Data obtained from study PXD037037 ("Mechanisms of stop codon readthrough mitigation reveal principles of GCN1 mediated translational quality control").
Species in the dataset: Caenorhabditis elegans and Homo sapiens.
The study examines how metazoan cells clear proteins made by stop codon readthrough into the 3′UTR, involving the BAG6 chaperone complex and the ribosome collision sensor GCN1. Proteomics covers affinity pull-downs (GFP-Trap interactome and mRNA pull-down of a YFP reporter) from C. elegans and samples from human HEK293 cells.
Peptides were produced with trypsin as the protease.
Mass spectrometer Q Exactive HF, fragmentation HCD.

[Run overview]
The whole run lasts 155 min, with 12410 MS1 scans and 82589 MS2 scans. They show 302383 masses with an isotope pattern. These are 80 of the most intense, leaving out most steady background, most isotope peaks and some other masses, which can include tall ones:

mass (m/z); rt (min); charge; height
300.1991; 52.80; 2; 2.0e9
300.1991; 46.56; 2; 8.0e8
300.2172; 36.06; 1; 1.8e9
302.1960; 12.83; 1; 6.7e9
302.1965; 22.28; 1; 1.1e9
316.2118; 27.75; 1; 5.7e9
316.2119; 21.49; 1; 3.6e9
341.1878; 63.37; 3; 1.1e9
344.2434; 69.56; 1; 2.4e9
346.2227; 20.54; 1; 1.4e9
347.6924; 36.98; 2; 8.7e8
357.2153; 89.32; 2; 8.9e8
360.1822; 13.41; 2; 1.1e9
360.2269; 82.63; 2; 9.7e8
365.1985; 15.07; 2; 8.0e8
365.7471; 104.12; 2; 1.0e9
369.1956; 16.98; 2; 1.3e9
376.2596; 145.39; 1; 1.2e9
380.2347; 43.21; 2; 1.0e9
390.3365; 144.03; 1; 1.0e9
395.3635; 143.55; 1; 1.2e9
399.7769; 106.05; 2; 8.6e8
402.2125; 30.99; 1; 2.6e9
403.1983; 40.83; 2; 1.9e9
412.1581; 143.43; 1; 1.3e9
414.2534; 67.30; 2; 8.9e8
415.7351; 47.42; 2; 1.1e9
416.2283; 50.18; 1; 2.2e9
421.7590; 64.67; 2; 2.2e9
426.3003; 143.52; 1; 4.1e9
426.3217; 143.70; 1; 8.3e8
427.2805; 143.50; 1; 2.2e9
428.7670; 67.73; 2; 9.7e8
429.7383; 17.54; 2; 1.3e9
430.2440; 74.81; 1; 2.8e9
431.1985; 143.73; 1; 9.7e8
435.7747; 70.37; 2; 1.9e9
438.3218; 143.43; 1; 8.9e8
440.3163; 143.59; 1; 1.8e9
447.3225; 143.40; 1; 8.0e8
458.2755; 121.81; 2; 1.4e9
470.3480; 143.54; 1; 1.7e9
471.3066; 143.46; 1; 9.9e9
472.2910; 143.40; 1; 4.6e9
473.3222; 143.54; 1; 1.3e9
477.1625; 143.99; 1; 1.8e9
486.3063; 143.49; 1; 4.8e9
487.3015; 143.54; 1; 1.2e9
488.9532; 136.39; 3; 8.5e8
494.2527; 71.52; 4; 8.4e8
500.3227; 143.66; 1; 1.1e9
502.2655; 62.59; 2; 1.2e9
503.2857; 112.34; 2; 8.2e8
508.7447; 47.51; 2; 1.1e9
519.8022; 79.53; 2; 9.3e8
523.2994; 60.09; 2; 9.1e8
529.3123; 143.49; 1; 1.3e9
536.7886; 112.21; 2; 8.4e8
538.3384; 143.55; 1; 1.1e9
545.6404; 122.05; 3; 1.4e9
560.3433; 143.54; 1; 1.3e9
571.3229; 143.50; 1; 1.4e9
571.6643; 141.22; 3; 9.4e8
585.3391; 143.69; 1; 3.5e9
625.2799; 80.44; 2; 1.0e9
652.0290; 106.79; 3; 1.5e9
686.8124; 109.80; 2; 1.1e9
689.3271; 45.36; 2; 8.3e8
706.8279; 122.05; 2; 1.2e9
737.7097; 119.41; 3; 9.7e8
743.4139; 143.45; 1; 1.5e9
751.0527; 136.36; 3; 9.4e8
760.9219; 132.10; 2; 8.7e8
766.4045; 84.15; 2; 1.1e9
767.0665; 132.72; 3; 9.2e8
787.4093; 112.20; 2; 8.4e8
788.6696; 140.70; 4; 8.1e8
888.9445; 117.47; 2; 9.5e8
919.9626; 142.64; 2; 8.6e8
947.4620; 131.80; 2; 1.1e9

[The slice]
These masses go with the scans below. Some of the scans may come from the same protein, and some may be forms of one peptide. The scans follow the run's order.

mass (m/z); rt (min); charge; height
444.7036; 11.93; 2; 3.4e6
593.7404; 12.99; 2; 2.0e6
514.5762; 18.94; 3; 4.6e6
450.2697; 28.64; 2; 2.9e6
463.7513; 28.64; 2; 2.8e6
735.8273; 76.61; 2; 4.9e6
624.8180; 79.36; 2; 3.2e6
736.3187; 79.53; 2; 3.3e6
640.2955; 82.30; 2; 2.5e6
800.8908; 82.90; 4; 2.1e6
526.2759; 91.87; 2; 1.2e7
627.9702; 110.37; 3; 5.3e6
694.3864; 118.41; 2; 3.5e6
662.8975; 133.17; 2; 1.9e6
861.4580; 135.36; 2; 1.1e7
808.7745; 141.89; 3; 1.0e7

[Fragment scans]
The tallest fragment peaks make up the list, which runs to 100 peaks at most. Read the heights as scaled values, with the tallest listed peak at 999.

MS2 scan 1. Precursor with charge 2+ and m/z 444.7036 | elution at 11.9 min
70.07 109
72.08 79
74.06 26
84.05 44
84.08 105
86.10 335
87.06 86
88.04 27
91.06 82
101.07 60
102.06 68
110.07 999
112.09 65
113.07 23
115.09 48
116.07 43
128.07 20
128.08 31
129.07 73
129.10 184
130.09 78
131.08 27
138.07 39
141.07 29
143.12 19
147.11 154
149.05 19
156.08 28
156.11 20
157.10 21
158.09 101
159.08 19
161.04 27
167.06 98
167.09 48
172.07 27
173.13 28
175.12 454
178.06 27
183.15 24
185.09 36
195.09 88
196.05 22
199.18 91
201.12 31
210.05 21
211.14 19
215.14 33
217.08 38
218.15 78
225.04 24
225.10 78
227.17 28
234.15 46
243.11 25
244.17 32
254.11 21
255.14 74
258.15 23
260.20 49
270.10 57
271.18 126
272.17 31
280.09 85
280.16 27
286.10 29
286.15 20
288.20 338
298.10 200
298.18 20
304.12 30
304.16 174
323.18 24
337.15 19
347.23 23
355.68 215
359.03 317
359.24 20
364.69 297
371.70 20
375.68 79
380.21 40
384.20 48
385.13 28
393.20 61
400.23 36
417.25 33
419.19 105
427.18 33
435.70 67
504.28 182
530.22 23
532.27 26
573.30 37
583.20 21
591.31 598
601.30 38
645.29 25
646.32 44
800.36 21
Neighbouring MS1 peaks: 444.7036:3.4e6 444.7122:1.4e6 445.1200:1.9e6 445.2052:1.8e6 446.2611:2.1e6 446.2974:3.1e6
Likeliest peptide: C[Carbamidomethyl]HSDTIR
Match probability: 95%
Competing matches: n/a
Ion assignments: y1 = 175.12 | y2 = 288.20 | y4 = 504.28 | y5 = 591.31 | y6^2+ = 364.69 | b2 = 298.10 | b3 = 385.13 | y1-NH3 = 158.09 | y2-NH3 = 271.18 | y5-H2O = 573.30 | y6-H2O^2+ = 355.68 | b2-H2O = 280.09 | b5-H2O = 583.20 | a2 = 270.10 | parent-H2O^2+ = 435.70 | int TI = 215.14 | int DT = 217.08 | int HS = 225.10 | int SDT-H2O = 286.10 | int SDT = 304.12 | imm T = 74.06 | imm L/I = 86.10 | imm D = 88.04 | imm H = 110.07 | imm R-NH3 = 112.09

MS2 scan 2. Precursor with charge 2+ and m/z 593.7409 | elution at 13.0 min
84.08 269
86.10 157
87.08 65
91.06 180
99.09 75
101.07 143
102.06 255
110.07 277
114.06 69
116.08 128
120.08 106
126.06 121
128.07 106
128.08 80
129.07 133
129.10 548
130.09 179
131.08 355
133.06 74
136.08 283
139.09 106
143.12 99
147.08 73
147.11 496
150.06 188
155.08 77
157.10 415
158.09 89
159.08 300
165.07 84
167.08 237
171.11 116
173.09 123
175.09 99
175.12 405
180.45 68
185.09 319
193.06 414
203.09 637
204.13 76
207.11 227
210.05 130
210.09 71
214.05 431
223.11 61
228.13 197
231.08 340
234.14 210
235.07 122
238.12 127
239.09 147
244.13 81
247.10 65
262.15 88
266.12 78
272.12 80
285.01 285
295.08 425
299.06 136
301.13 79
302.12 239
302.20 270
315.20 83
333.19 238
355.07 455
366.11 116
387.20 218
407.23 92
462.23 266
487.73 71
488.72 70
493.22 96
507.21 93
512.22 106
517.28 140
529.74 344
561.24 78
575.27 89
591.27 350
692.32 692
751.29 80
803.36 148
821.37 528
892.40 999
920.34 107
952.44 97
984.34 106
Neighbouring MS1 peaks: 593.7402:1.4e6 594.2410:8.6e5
Likeliest peptide: M[Oxidation]M[Oxidation]AETEEASR
Match probability: 99%
Competing matches: n/a
Ion assignments: y1 = 175.12 | y2 = 262.15 | y3 = 333.19 | y4 = 462.23 | y5 = 591.27 | y6 = 692.32 | y7 = 821.37 | y8 = 892.40 | b2 = 295.08 | b3 = 366.11 | y1-NH3 = 158.09 | y7-H2O = 803.36 | b2-CH4SO = 231.08 | b3-CH4SO = 302.12 | imm E = 102.06

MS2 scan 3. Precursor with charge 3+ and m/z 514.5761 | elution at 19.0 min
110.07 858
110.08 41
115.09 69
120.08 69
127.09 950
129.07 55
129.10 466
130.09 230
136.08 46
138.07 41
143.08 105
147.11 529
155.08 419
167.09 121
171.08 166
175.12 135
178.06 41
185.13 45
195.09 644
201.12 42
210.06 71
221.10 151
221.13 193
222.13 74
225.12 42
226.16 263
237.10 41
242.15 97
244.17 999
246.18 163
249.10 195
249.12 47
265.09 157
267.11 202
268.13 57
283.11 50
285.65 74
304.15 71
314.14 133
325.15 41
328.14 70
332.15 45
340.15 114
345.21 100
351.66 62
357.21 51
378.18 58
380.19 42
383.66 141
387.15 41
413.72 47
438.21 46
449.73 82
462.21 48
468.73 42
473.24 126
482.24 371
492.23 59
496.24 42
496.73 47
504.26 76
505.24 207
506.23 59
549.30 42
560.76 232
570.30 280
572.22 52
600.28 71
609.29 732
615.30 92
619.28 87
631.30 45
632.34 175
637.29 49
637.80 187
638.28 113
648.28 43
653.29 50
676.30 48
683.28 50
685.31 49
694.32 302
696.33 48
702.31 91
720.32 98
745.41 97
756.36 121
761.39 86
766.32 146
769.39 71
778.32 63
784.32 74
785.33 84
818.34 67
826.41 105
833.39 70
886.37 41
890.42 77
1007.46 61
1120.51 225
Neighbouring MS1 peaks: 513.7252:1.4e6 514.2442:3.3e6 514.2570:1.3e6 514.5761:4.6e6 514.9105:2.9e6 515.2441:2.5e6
Likeliest peptide: GPP[Oxidation]GPP[Oxidation]GGHGEP[Oxidation]GPAGR
Match probability: 45%
Competing matches: GPP[Oxidation]GPP[Oxidation]GGHGEPGP[Oxidation]AGR 25%
Ion assignments (first sequence): y1 = 175.12 | y6 = 570.30 | y6^2+ = 285.65 | y8 = 756.36 | y11 = 1007.46 | y12 = 1120.51 | y12^2+ = 560.76 | y13^2+ = 609.29 | y14^2+ = 637.80 | y15^2+ = 694.32 | b2 = 155.08 | b3 = 268.13 | b4 = 325.15 | y9-H2O^2+ = 438.21 | y13-H2O^2+ = 600.28 | y15-H2O^2+ = 685.31 | a2 = 127.09 | int PP[Oxidation]GGH = 462.21 | imm H = 110.07

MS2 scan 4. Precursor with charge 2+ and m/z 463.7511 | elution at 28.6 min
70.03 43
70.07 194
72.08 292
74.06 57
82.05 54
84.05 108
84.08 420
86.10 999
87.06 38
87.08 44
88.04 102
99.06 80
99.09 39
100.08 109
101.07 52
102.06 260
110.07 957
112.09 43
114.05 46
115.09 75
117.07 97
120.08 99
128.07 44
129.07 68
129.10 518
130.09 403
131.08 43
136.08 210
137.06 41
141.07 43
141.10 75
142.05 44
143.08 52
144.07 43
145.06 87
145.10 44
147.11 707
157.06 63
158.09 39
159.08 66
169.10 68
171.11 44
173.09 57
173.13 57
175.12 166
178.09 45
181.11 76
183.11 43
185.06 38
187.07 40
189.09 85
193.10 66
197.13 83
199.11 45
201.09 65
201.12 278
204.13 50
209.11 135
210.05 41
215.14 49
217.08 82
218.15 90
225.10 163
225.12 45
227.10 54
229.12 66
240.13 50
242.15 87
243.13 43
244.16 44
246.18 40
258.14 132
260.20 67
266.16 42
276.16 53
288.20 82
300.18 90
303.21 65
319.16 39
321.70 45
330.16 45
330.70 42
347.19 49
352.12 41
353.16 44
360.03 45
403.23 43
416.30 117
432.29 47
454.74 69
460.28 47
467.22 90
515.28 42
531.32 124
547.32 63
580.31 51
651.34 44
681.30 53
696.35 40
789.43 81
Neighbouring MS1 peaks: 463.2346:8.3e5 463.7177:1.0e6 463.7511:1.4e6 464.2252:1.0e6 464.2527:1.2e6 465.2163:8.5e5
Likeliest peptide: HSLELAEK
Match probability: 99%
Competing matches: n/a
Ion assignments: y1 = 147.11 | y2 = 276.16 | y3 = 347.19 | y4 = 460.28 | y7 = 789.43 | b2 = 225.10 | b4 = 467.22 | b5 = 580.31 | b6 = 651.34 | y1-H2O = 129.10 | y1-NH3 = 130.09 | y2-H2O = 258.14 | y3-NH3 = 330.16 | parent-H2O^2+ = 454.74 | imm E-H2O = 84.05 | imm K-NH3 = 84.08 | imm L/I = 86.10 | imm E = 102.06 | imm H = 110.07

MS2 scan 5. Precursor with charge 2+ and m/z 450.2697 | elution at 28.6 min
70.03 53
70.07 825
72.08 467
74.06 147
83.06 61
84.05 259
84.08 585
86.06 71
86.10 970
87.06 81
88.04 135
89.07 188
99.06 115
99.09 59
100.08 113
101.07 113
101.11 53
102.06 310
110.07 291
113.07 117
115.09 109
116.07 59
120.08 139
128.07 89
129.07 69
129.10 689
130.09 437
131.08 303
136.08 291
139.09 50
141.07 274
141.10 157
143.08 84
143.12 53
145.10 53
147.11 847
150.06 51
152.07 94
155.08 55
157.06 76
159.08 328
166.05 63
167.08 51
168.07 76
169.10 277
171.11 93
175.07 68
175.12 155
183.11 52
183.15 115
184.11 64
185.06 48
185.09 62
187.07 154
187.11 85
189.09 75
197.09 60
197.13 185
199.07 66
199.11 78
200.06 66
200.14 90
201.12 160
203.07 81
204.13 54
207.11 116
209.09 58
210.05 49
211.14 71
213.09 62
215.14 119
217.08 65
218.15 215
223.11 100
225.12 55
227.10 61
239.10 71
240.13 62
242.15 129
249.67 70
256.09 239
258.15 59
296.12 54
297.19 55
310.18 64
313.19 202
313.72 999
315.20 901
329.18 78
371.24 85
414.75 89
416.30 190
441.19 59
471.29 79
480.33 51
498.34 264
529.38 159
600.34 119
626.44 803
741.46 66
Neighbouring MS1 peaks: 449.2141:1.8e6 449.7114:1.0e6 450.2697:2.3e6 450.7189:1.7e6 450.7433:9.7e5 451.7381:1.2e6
Likeliest peptide: ASDPLLRK
Match probability: 99%
Competing matches: n/a
Ion assignments: y1 = 147.11 | y3 = 416.30 | y4 = 529.38 | y5 = 626.44 | y5^2+ = 313.72 | y6 = 741.46 | y6^2+ = 371.24 | y7^2+ = 414.75 | b2 = 159.08 | y1-H2O = 129.10 | y1-NH3 = 130.09 | b2-H2O = 141.07 | b3-H2O = 256.09 | a2 = 131.08 | int PLLR = 480.33 | imm P = 70.07 | imm K-NH3 = 84.08 | imm L/I = 86.10 | imm D = 88.04 | imm K = 101.11

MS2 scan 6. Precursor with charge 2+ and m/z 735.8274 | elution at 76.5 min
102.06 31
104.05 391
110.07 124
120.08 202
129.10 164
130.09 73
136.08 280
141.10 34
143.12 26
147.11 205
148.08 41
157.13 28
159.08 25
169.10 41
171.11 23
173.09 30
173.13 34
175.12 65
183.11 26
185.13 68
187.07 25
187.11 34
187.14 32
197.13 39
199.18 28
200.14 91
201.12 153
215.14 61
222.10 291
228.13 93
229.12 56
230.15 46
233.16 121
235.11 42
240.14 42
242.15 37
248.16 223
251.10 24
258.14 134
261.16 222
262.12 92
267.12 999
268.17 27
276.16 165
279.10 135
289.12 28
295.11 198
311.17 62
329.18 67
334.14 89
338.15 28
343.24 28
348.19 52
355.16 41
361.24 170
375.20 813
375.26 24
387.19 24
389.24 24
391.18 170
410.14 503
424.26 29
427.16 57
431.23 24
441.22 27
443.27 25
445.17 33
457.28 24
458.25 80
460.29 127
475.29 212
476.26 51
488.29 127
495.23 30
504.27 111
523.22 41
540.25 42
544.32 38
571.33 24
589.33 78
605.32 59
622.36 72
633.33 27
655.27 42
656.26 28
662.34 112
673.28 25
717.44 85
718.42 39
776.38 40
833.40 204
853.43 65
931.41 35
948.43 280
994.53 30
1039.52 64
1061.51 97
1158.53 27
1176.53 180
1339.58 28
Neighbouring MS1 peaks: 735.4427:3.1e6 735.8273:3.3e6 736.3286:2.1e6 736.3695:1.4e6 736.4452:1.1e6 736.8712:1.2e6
Likeliest peptide: MYDIDGNGTIDEK
Match probability: 99%
Competing matches: n/a
Ion assignments: y1 = 147.11 | y2 = 276.16 | y3 = 391.18 | y4 = 504.27 | y5 = 605.32 | y6 = 662.34 | y7 = 776.38 | y8 = 833.40 | y9 = 948.43 | y10 = 1061.51 | y11 = 1176.53 | b2 = 295.11 | b3 = 410.14 | b4 = 523.22 | y1-H2O = 129.10 | y1-NH3 = 130.09 | y2-H2O = 258.14 | y9-NH3 = 931.41 | y11-H2O = 1158.53 | a2 = 267.12 | a4 = 495.23 | int GT = 159.08 | int TI-CO = 187.14 | int TI-H2O = 197.13 | int DI-CO = 201.12 | int TI = 215.14 | int DI = 229.12 | int YD-CO = 251.10 | int YD = 279.10 | imm E = 102.06 | imm M = 104.05 | imm Y = 136.08

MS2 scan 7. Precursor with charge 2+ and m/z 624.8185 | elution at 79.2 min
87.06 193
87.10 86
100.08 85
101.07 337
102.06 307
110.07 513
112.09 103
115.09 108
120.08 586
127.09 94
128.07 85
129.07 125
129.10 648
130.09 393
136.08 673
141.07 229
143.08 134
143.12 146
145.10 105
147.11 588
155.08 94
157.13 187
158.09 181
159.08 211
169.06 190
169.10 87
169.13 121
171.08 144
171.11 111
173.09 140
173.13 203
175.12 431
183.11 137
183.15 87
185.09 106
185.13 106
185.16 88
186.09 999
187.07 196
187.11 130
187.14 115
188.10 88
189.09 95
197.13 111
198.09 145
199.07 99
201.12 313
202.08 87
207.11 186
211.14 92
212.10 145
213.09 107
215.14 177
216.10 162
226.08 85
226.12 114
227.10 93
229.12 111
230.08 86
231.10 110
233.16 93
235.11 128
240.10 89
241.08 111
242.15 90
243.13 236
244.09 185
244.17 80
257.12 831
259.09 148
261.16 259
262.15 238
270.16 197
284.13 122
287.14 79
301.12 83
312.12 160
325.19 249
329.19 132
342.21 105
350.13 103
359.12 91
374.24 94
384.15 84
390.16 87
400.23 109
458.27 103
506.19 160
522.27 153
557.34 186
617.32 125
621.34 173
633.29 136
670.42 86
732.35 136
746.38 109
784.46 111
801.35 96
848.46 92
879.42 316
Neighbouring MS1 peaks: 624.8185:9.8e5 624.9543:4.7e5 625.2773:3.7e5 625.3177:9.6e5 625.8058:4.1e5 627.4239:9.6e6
Likeliest peptide: ANAIFDQDLNK
Match probability: 99%
Competing matches: n/a
Ion assignments: y1 = 147.11 | y2 = 261.16 | y3 = 374.24 | y5 = 617.32 | y6 = 732.35 | y7 = 879.42 | b2 = 186.09 | b3 = 257.12 | y1-H2O = 129.10 | y1-NH3 = 130.09 | b2-NH3 = 169.06 | b3-NH3 = 240.10 | a2 = 158.09 | int DQD = 359.12 | int FDQD = 506.19 | imm N = 87.06 | imm Q = 101.07 | imm F = 120.08

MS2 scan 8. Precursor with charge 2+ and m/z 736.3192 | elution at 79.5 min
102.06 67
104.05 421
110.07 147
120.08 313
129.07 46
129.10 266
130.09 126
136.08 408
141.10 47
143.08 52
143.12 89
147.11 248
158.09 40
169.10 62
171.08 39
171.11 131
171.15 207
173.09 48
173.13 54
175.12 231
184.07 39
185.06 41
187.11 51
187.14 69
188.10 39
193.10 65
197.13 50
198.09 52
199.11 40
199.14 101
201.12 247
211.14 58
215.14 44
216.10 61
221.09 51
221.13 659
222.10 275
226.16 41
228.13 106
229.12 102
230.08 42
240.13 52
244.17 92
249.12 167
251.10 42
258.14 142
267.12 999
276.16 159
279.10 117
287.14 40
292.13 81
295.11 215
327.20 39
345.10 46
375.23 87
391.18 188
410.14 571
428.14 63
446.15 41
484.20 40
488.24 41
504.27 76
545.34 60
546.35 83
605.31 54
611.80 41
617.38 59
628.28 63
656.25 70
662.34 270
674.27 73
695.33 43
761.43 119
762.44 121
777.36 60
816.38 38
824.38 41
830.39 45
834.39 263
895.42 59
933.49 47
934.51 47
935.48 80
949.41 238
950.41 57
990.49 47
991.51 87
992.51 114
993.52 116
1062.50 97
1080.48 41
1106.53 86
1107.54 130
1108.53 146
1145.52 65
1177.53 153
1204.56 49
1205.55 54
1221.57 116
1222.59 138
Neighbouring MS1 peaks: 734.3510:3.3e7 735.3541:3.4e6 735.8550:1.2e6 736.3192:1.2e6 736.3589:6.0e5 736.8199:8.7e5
Compared with scan 6, this peptide measures about 0.98 Da heavier. Recurring here: scan 6's b2, b3, y1, y2, y3, y4, y5 and y6. Shifted by that mass: scan 6's y7 to 777.36, y8 to 834.39, y9 to 949.41, y10 to 1062.50, y11 to 1177.53.
Likeliest peptide: MYDIDGN[Deamidated]GTIDEK
Match probability: 99%
Competing matches: n/a
Ion assignments: y1 = 147.11 | y2 = 276.16 | y3 = 391.18 | y4 = 504.27 | y5 = 605.31 | y6 = 662.34 | y7 = 777.36 | y8 = 834.39 | y9 = 949.41 | y10 = 1062.50 | y11 = 1177.53 | b2 = 295.11 | b3 = 410.14 | y1-H2O = 129.10 | y1-NH3 = 130.09 | y2-H2O = 258.14 | y8-H2O = 816.38 | a2 = 267.12 | int GN[Deamidated]G = 230.08 | int DGN[Deamidated]G = 345.10 | imm E = 102.06 | imm M = 104.05 | imm Y = 136.08

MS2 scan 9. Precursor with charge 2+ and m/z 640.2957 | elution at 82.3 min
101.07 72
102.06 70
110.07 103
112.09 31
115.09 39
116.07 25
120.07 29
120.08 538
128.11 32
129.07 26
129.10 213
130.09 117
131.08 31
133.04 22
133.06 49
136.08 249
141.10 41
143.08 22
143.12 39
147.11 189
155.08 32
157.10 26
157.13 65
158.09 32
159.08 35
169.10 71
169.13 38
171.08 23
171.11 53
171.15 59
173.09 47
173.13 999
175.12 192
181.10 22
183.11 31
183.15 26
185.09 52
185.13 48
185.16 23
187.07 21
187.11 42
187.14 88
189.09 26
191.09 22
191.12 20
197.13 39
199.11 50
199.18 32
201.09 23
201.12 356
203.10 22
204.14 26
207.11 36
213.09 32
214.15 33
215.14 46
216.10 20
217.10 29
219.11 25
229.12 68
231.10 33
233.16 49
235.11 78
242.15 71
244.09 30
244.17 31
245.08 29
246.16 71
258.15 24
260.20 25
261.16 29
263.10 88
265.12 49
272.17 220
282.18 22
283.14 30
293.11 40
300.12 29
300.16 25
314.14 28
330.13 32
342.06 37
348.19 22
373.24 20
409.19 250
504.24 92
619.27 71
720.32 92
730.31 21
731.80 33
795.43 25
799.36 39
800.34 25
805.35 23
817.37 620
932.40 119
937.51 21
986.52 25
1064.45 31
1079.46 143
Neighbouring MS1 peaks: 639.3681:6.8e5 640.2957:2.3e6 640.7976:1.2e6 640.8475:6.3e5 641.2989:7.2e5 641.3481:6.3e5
Likeliest peptide: SIFDPTDEEAR
Match probability: 99%
Competing matches: n/a
Ion assignments: y1 = 175.12 | y2 = 246.16 | y4 = 504.24 | y5 = 619.27 | y6 = 720.32 | y7 = 817.37 | y7^2+ = 409.19 | y8 = 932.40 | y9 = 1079.46 | b2 = 201.12 | b3 = 348.19 | y1-NH3 = 158.09 | y7-H2O = 799.36 | y7-NH3 = 800.34 | b2-H2O = 183.11 | a2 = 173.13 | int PT-CO = 171.11 | int EA-CO = 173.09 | int PT-H2O = 181.10 | int DP-CO = 185.09 | int PT = 199.11 | int EA = 201.09 | int DP = 213.09 | int IF-CO = 233.16 | int FD-CO = 235.11 | int DE = 245.08 | int IF = 261.16 | int FD = 263.10 | int DPT = 314.14 | imm E = 102.06 | imm R-NH3 = 112.09 | imm F = 120.08

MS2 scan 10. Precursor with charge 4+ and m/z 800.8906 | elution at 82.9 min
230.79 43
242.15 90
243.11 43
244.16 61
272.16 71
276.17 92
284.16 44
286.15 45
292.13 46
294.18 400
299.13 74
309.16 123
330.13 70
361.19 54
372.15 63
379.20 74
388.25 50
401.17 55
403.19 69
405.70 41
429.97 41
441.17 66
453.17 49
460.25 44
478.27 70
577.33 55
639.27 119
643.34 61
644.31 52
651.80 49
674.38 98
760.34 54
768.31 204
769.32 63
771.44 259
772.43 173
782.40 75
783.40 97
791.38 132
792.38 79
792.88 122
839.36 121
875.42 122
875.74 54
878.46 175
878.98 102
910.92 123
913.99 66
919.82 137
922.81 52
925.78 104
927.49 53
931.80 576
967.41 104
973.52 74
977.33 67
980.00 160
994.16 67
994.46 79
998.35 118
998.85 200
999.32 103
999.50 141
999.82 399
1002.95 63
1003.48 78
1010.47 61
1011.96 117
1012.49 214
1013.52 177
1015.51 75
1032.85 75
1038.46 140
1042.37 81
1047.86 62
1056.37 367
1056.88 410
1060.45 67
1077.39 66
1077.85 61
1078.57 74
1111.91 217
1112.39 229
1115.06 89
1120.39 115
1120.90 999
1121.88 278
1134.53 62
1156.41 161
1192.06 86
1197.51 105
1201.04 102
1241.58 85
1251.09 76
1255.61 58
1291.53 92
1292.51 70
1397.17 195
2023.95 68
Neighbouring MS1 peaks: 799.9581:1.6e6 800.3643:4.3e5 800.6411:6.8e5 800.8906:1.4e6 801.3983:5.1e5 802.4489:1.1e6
Likeliest peptide: no peptide assigned

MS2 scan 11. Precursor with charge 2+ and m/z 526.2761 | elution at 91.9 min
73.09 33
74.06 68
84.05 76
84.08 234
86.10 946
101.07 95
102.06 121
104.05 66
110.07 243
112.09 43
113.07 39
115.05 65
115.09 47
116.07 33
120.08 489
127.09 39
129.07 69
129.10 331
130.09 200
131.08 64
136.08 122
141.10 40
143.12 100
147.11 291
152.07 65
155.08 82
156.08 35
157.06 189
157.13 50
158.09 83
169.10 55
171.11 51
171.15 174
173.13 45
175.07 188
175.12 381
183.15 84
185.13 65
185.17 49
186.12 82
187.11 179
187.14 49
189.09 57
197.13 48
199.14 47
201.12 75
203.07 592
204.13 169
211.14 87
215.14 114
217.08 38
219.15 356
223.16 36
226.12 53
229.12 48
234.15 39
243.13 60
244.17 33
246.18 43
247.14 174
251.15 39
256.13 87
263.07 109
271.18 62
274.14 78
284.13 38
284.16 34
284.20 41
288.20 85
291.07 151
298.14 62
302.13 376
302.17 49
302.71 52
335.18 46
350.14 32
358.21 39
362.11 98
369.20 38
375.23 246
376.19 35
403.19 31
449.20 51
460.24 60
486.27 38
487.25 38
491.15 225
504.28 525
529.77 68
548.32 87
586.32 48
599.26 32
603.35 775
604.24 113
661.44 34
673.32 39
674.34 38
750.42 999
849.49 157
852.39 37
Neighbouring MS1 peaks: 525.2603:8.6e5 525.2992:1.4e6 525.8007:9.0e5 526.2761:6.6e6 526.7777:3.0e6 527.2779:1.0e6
Likeliest peptide: SDVFVESLR
Match probability: 99%
Competing matches: n/a
Ion assignments: y1 = 175.12 | y2 = 288.20 | y3 = 375.23 | y4 = 504.28 | y5 = 603.35 | y6 = 750.42 | y7 = 849.49 | b2 = 203.07 | b3 = 302.13 | b4 = 449.20 | y1-NH3 = 158.09 | y2-NH3 = 271.18 | y3-NH3 = 358.21 | y4-H2O = 486.27 | y4-NH3 = 487.25 | y5-NH3 = 586.32 | b3-H2O = 284.13 | a2 = 175.07 | a3 = 274.14 | int SL-CO = 173.13 | int ES-CO = 189.09 | int SL = 201.12 | int ES = 217.08 | int VF-CO = 219.15 | int VE = 229.12 | int VF = 247.14 | int FVE = 376.19 | imm E-H2O = 84.05 | imm L/I = 86.10 | imm E = 102.06 | imm R-NH3 = 112.09 | imm F = 120.08

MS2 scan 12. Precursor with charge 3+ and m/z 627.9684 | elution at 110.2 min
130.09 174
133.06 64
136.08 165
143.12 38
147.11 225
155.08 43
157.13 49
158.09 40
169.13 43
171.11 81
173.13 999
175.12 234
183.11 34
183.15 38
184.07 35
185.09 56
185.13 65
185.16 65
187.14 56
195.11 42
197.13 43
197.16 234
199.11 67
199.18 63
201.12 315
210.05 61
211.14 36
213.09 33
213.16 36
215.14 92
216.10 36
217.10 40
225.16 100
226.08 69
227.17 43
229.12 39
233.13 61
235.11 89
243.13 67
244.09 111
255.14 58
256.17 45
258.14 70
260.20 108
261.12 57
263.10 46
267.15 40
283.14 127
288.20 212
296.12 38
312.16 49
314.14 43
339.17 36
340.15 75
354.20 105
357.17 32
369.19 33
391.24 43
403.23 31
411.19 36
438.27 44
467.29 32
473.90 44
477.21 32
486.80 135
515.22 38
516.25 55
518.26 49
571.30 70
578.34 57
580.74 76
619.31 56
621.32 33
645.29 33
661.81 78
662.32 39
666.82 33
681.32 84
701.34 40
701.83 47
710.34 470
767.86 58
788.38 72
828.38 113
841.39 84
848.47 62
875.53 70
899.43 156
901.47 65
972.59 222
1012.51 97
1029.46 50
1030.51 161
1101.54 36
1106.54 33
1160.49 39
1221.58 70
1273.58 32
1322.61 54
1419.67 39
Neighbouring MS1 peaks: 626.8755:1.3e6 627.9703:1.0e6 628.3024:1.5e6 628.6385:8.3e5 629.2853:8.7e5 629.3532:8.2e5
Relative to scan 9, the neutral mass is about 602.31 Da heavier. Shared peaks include that scan's b2. Shifted by that mass: scan 9's y2 to 848.47 (y7 here), y4 to 1106.54 (y9 here), y5 to 1221.58 (y10 here), y6 to 1322.61 (y11 here), y7 to 1419.67 (y12 here).
Likeliest peptide: SIFDPTDEEARTEMLK
Match probability: 99%
Competing matches: n/a
Ion assignments: y1 = 147.11 | y2 = 260.20 | y3 = 391.24 | y5 = 621.32 | y7 = 848.47 | y9 = 1106.54 | y10 = 1221.58 | y11 = 1322.61 | y11^2+ = 661.81 | y12 = 1419.67 | y12^2+ = 710.34 | y13^2+ = 767.86 | y14^2+ = 841.39 | b2 = 201.12 | y1-NH3 = 130.09 | y12-H2O^2+ = 701.34 | y12-NH3^2+ = 701.83 | b2-H2O = 183.11 | a2 = 173.13 | int DPT-H2O = 296.12 | int DPT = 314.14

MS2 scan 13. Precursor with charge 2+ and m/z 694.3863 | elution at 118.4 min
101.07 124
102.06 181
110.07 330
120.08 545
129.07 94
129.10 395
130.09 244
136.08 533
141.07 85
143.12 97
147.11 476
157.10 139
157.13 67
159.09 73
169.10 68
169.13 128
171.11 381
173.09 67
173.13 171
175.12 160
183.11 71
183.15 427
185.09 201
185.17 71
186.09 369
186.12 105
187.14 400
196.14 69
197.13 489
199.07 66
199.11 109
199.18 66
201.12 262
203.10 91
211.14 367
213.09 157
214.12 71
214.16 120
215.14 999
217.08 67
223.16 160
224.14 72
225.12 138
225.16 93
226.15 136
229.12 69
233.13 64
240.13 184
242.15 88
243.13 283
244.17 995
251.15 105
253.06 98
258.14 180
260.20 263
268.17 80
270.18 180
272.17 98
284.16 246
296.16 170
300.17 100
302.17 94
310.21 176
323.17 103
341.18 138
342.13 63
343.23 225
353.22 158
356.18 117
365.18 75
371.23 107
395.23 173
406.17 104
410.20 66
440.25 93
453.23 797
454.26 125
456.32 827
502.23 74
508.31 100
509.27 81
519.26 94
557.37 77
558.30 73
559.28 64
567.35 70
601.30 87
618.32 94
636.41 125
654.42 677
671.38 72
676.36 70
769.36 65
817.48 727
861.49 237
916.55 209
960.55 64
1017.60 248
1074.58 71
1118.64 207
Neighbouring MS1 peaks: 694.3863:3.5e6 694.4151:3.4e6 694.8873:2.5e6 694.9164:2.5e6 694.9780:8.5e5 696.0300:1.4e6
Likeliest peptide: EIANVGSNFLVPK
Match probability: 99%
Competing matches: n/a
Ion assignments: y1 = 147.11 | y2 = 244.17 | y3 = 343.23 | y4 = 456.32 | y8 = 861.49 | y9 = 960.55 | b2 = 243.13 | y1-H2O = 129.10 | y1-NH3 = 130.09 | y2-H2O = 226.15 | b2-H2O = 225.12 | b3-H2O = 296.16 | b4-H2O = 410.20 | b5-H2O = 509.27 | a1 = 102.06 | a2 = 215.14 | int LVP = 310.21 | int GSNF = 406.17 | imm F = 120.08
Apparently also in the isolation window: IGVTTVYPTPVIK/2 at m/z 694.42, with b2 = 171.11 | y2 = 260.20 | b3 = 270.18 | b4 = 371.23 | y5 = 557.37 | y6 = 654.42 | y7 = 817.48 | y8 = 916.55 | y9 = 1017.60 | y10 = 1118.64

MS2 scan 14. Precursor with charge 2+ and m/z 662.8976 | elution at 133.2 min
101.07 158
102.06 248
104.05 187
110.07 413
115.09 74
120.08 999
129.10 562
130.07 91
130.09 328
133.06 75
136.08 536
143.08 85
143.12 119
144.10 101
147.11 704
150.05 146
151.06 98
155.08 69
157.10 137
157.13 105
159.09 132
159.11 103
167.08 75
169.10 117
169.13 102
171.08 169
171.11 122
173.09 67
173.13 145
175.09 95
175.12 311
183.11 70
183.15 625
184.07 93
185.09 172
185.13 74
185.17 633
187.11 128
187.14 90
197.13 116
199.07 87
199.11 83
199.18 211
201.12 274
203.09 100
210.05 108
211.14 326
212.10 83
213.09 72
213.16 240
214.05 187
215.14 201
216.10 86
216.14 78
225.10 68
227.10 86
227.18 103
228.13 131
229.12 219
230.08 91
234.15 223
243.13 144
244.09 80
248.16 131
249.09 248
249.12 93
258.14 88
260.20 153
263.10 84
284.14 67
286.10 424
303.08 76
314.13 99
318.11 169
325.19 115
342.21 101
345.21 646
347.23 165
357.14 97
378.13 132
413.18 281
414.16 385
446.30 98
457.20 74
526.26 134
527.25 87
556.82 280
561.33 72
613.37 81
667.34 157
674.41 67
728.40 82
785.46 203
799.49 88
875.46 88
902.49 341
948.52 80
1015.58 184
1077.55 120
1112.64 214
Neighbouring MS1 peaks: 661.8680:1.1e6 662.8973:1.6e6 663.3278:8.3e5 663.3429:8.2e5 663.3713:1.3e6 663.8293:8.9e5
Likeliest peptide: IVPLNNLDVLSK
Match probability: 99%
Competing matches: n/a
Ion assignments: y1 = 147.11 | y2 = 234.15 | y3 = 347.23 | y4 = 446.30 | y5 = 561.33 | y6 = 674.41 | y8 = 902.49 | y9 = 1015.58 | y10 = 1112.64 | y10^2+ = 556.82 | b2 = 213.16 | y1-H2O = 129.10 | y1-NH3 = 130.09 | y2-H2O = 216.14 | a2 = 185.17 | int PLN = 325.19 | int NNLD = 457.20 | int PLNNLD = 667.34

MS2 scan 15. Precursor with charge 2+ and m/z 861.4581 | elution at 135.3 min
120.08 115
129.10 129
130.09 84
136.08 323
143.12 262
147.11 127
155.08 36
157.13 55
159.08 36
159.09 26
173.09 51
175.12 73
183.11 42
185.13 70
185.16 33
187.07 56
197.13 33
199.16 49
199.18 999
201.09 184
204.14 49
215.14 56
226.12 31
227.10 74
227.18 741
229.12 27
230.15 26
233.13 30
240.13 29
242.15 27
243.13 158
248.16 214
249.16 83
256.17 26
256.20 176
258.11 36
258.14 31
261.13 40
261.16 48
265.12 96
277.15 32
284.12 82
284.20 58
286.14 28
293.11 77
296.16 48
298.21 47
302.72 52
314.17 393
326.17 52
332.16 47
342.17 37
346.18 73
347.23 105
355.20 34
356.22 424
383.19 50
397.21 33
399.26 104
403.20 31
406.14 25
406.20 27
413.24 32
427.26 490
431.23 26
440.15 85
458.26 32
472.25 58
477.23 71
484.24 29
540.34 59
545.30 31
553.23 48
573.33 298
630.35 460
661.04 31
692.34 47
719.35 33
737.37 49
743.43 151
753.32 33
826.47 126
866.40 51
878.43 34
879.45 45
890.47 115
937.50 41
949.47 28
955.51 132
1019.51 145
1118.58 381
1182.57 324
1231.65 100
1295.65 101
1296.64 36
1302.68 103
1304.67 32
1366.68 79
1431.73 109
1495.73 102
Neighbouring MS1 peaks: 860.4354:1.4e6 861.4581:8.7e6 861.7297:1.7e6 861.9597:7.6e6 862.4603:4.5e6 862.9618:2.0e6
Likeliest peptide: IIEAIYEM[Oxidation]LGPEVTK
Match probability: 99%
Competing matches: n/a
Ion assignments: y1 = 147.11 | y2 = 248.16 | y3 = 347.23 | y5 = 573.33 | y6 = 630.35 | y7 = 743.43 | y8 = 890.47 | y9 = 1019.51 | y10 = 1182.57 | y11 = 1295.65 | y12 = 1366.68 | y13 = 1495.73 | b2 = 227.18 | b3 = 356.22 | b4 = 427.26 | b5 = 540.34 | y1-H2O = 129.10 | y1-NH3 = 130.09 | y2-H2O = 230.15 | y4-H2O = 458.26 | y8-CH4SO = 826.47 | y9-CH4SO = 955.51 | y10-CH4SO = 1118.58 | y13-CH4SO = 1431.73 | a2 = 199.18 | a4 = 399.26 | int GP = 155.08 | int AI-CO = 157.13 | int EA-CO = 173.09 | int AI = 185.13 | int EA = 201.09 | int IE-CO = 215.14 | int PE = 227.10 | int EV = 229.12 | int IE = 243.13 | int IY-CO = 249.16 | int M[Oxidation]L = 261.13 | int YE-CO = 265.12 | int IY = 277.15 | int GPE = 284.12 | int YE = 293.11 | int IEA-H2O = 296.16 | int IEA = 314.17 | int PEV = 326.17 | int GPEV = 383.19 | int LGPE = 397.21 | int IYE = 406.20 | int YEM[Oxidation] = 440.15 | int EAIY = 477.23 | int IYEM[Oxidation] = 553.23 | imm Y = 136.08

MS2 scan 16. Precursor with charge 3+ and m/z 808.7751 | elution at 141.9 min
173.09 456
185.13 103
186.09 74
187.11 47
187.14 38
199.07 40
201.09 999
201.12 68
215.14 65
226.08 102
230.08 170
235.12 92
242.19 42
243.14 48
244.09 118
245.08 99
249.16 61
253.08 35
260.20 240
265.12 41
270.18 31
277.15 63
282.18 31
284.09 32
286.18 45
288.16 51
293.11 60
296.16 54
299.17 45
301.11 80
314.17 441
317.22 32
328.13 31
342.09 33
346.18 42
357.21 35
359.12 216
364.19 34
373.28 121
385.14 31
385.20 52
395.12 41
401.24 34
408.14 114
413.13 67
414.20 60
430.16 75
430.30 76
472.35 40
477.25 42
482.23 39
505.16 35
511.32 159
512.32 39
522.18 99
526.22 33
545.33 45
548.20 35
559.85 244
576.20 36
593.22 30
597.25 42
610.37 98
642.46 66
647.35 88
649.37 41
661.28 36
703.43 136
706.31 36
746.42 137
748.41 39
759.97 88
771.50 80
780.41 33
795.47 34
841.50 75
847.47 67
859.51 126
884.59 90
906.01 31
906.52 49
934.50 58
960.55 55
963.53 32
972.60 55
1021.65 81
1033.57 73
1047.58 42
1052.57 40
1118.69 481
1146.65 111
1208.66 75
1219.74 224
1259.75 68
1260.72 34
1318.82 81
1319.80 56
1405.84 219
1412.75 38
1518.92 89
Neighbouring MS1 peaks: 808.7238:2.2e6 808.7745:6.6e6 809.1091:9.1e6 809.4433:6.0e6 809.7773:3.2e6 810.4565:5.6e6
Likeliest peptide: AELANDEYLSVTPHLEGLVILK
Match probability: 99%
Competing matches: n/a
Ion assignments: y2 = 260.20 | y3 = 373.28 | y3^2+ = 187.14 | y4 = 472.35 | y6 = 642.46 | y7 = 771.50 | y8 = 884.59 | y9 = 1021.65 | y9^2+ = 511.32 | y10 = 1118.69 | y10^2+ = 559.85 | y11 = 1219.74 | y11^2+ = 610.37 | y12 = 1318.82 | y13 = 1405.84 | y13^2+ = 703.43 | y14 = 1518.92 | y14^2+ = 759.97 | y15^2+ = 841.50 | y16^2+ = 906.01 | y17^2+ = 963.53 | b2 = 201.09 | b3 = 314.17 | b4 = 385.20 | y2-H2O = 242.19 | b3-H2O = 296.16 | b5-NH3 = 482.23 | b6-NH3 = 597.25 | a2 = 173.09 | a3 = 286.18 | a4 = 357.21 | int LA = 185.13 | int AN = 186.09 | int SV = 187.11 | int LS = 201.12 | int EL-CO = 215.14 | int ND = 230.08 | int PH = 235.12 | int EL = 243.14 | int DE = 245.08 | int YL-CO = 249.16 | int EY-CO = 265.12 | int GLV = 270.18 | int YL = 277.15 | int SVT = 288.16 | int EY = 293.11 | int LAN = 299.17 | int AND = 301.11 | int YLS-H2O = 346.18 | int NDE = 359.12 | int YLS = 364.19 | int LSVT = 401.24 | int DEY = 408.14 | int LAND = 414.20 | int ANDE = 430.16 | int PHLE = 477.25 | int NDEY = 522.18 | int PHLEGL = 647.35 | y16^2+ M+1 = 906.52

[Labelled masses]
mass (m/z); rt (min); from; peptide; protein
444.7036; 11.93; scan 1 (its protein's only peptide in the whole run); C[Carbamidomethyl]HSDTIR; DIS3L (rests on one peptide)
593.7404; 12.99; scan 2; M[Oxidation]M[Oxidation]AETEEASR; rpn-1
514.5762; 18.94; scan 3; GPP[Oxidation]GPP[Oxidation]GGHGEP[Oxidation]GPAGR (only a guess); col-20, if the peptide is right
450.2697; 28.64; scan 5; ASDPLLRK; rpn-1
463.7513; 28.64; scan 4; HSLELAEK; C33D9.6
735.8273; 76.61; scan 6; MYDIDGNGTIDEK; ncs-2
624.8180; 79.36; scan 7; ANAIFDQDLNK; rpoa-1
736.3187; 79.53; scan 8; MYDIDGN[Deamidated]GTIDEK; ncs-2
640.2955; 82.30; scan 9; SIFDPTDEEAR; hphd-1
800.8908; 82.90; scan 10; no label; -
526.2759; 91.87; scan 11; SDVFVESLR; rpn-1
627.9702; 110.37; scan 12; SIFDPTDEEARTEMLK; hphd-1
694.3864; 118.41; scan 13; EIANVGSNFLVPK; rpoa-1
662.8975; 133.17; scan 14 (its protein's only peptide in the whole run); IVPLNNLDVLSK; mtrf-1L (rests on one peptide)
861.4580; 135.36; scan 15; IIEAIYEM[Oxidation]LGPEVTK; ncs-2
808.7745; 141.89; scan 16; AELANDEYLSVTPHLEGLVILK; rpn-1

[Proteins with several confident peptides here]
- Scans 2, 5, 11 and 16: 4 peptides of 26S proteasome non-ATPase regulatory subunit 2 (rpn-1, Q9GZH5). These scans cover residues 272-279, 376-385, 571-579 and 946-967 of its 981 residues.
- Scans 6, 8 and 15: 2 peptides of Neuronal calcium sensor 2 (ncs-2, P36609). These scans cover residues 109-121 and 126-140 of its 190 residues.
- Scans 7 and 13: 2 peptides of DNA-directed RNA polymerase subunit (rpoa-1, G5ED21). These scans cover residues 437-447 and 649-661 of its 1737 residues.
- Scans 9 and 12: 2 peptides of Hydroxyacid-oxoacid transhydrogenase, mitochondrial (hphd-1, Q9U2M4). These scans cover residues 294-309 of its 465 residues.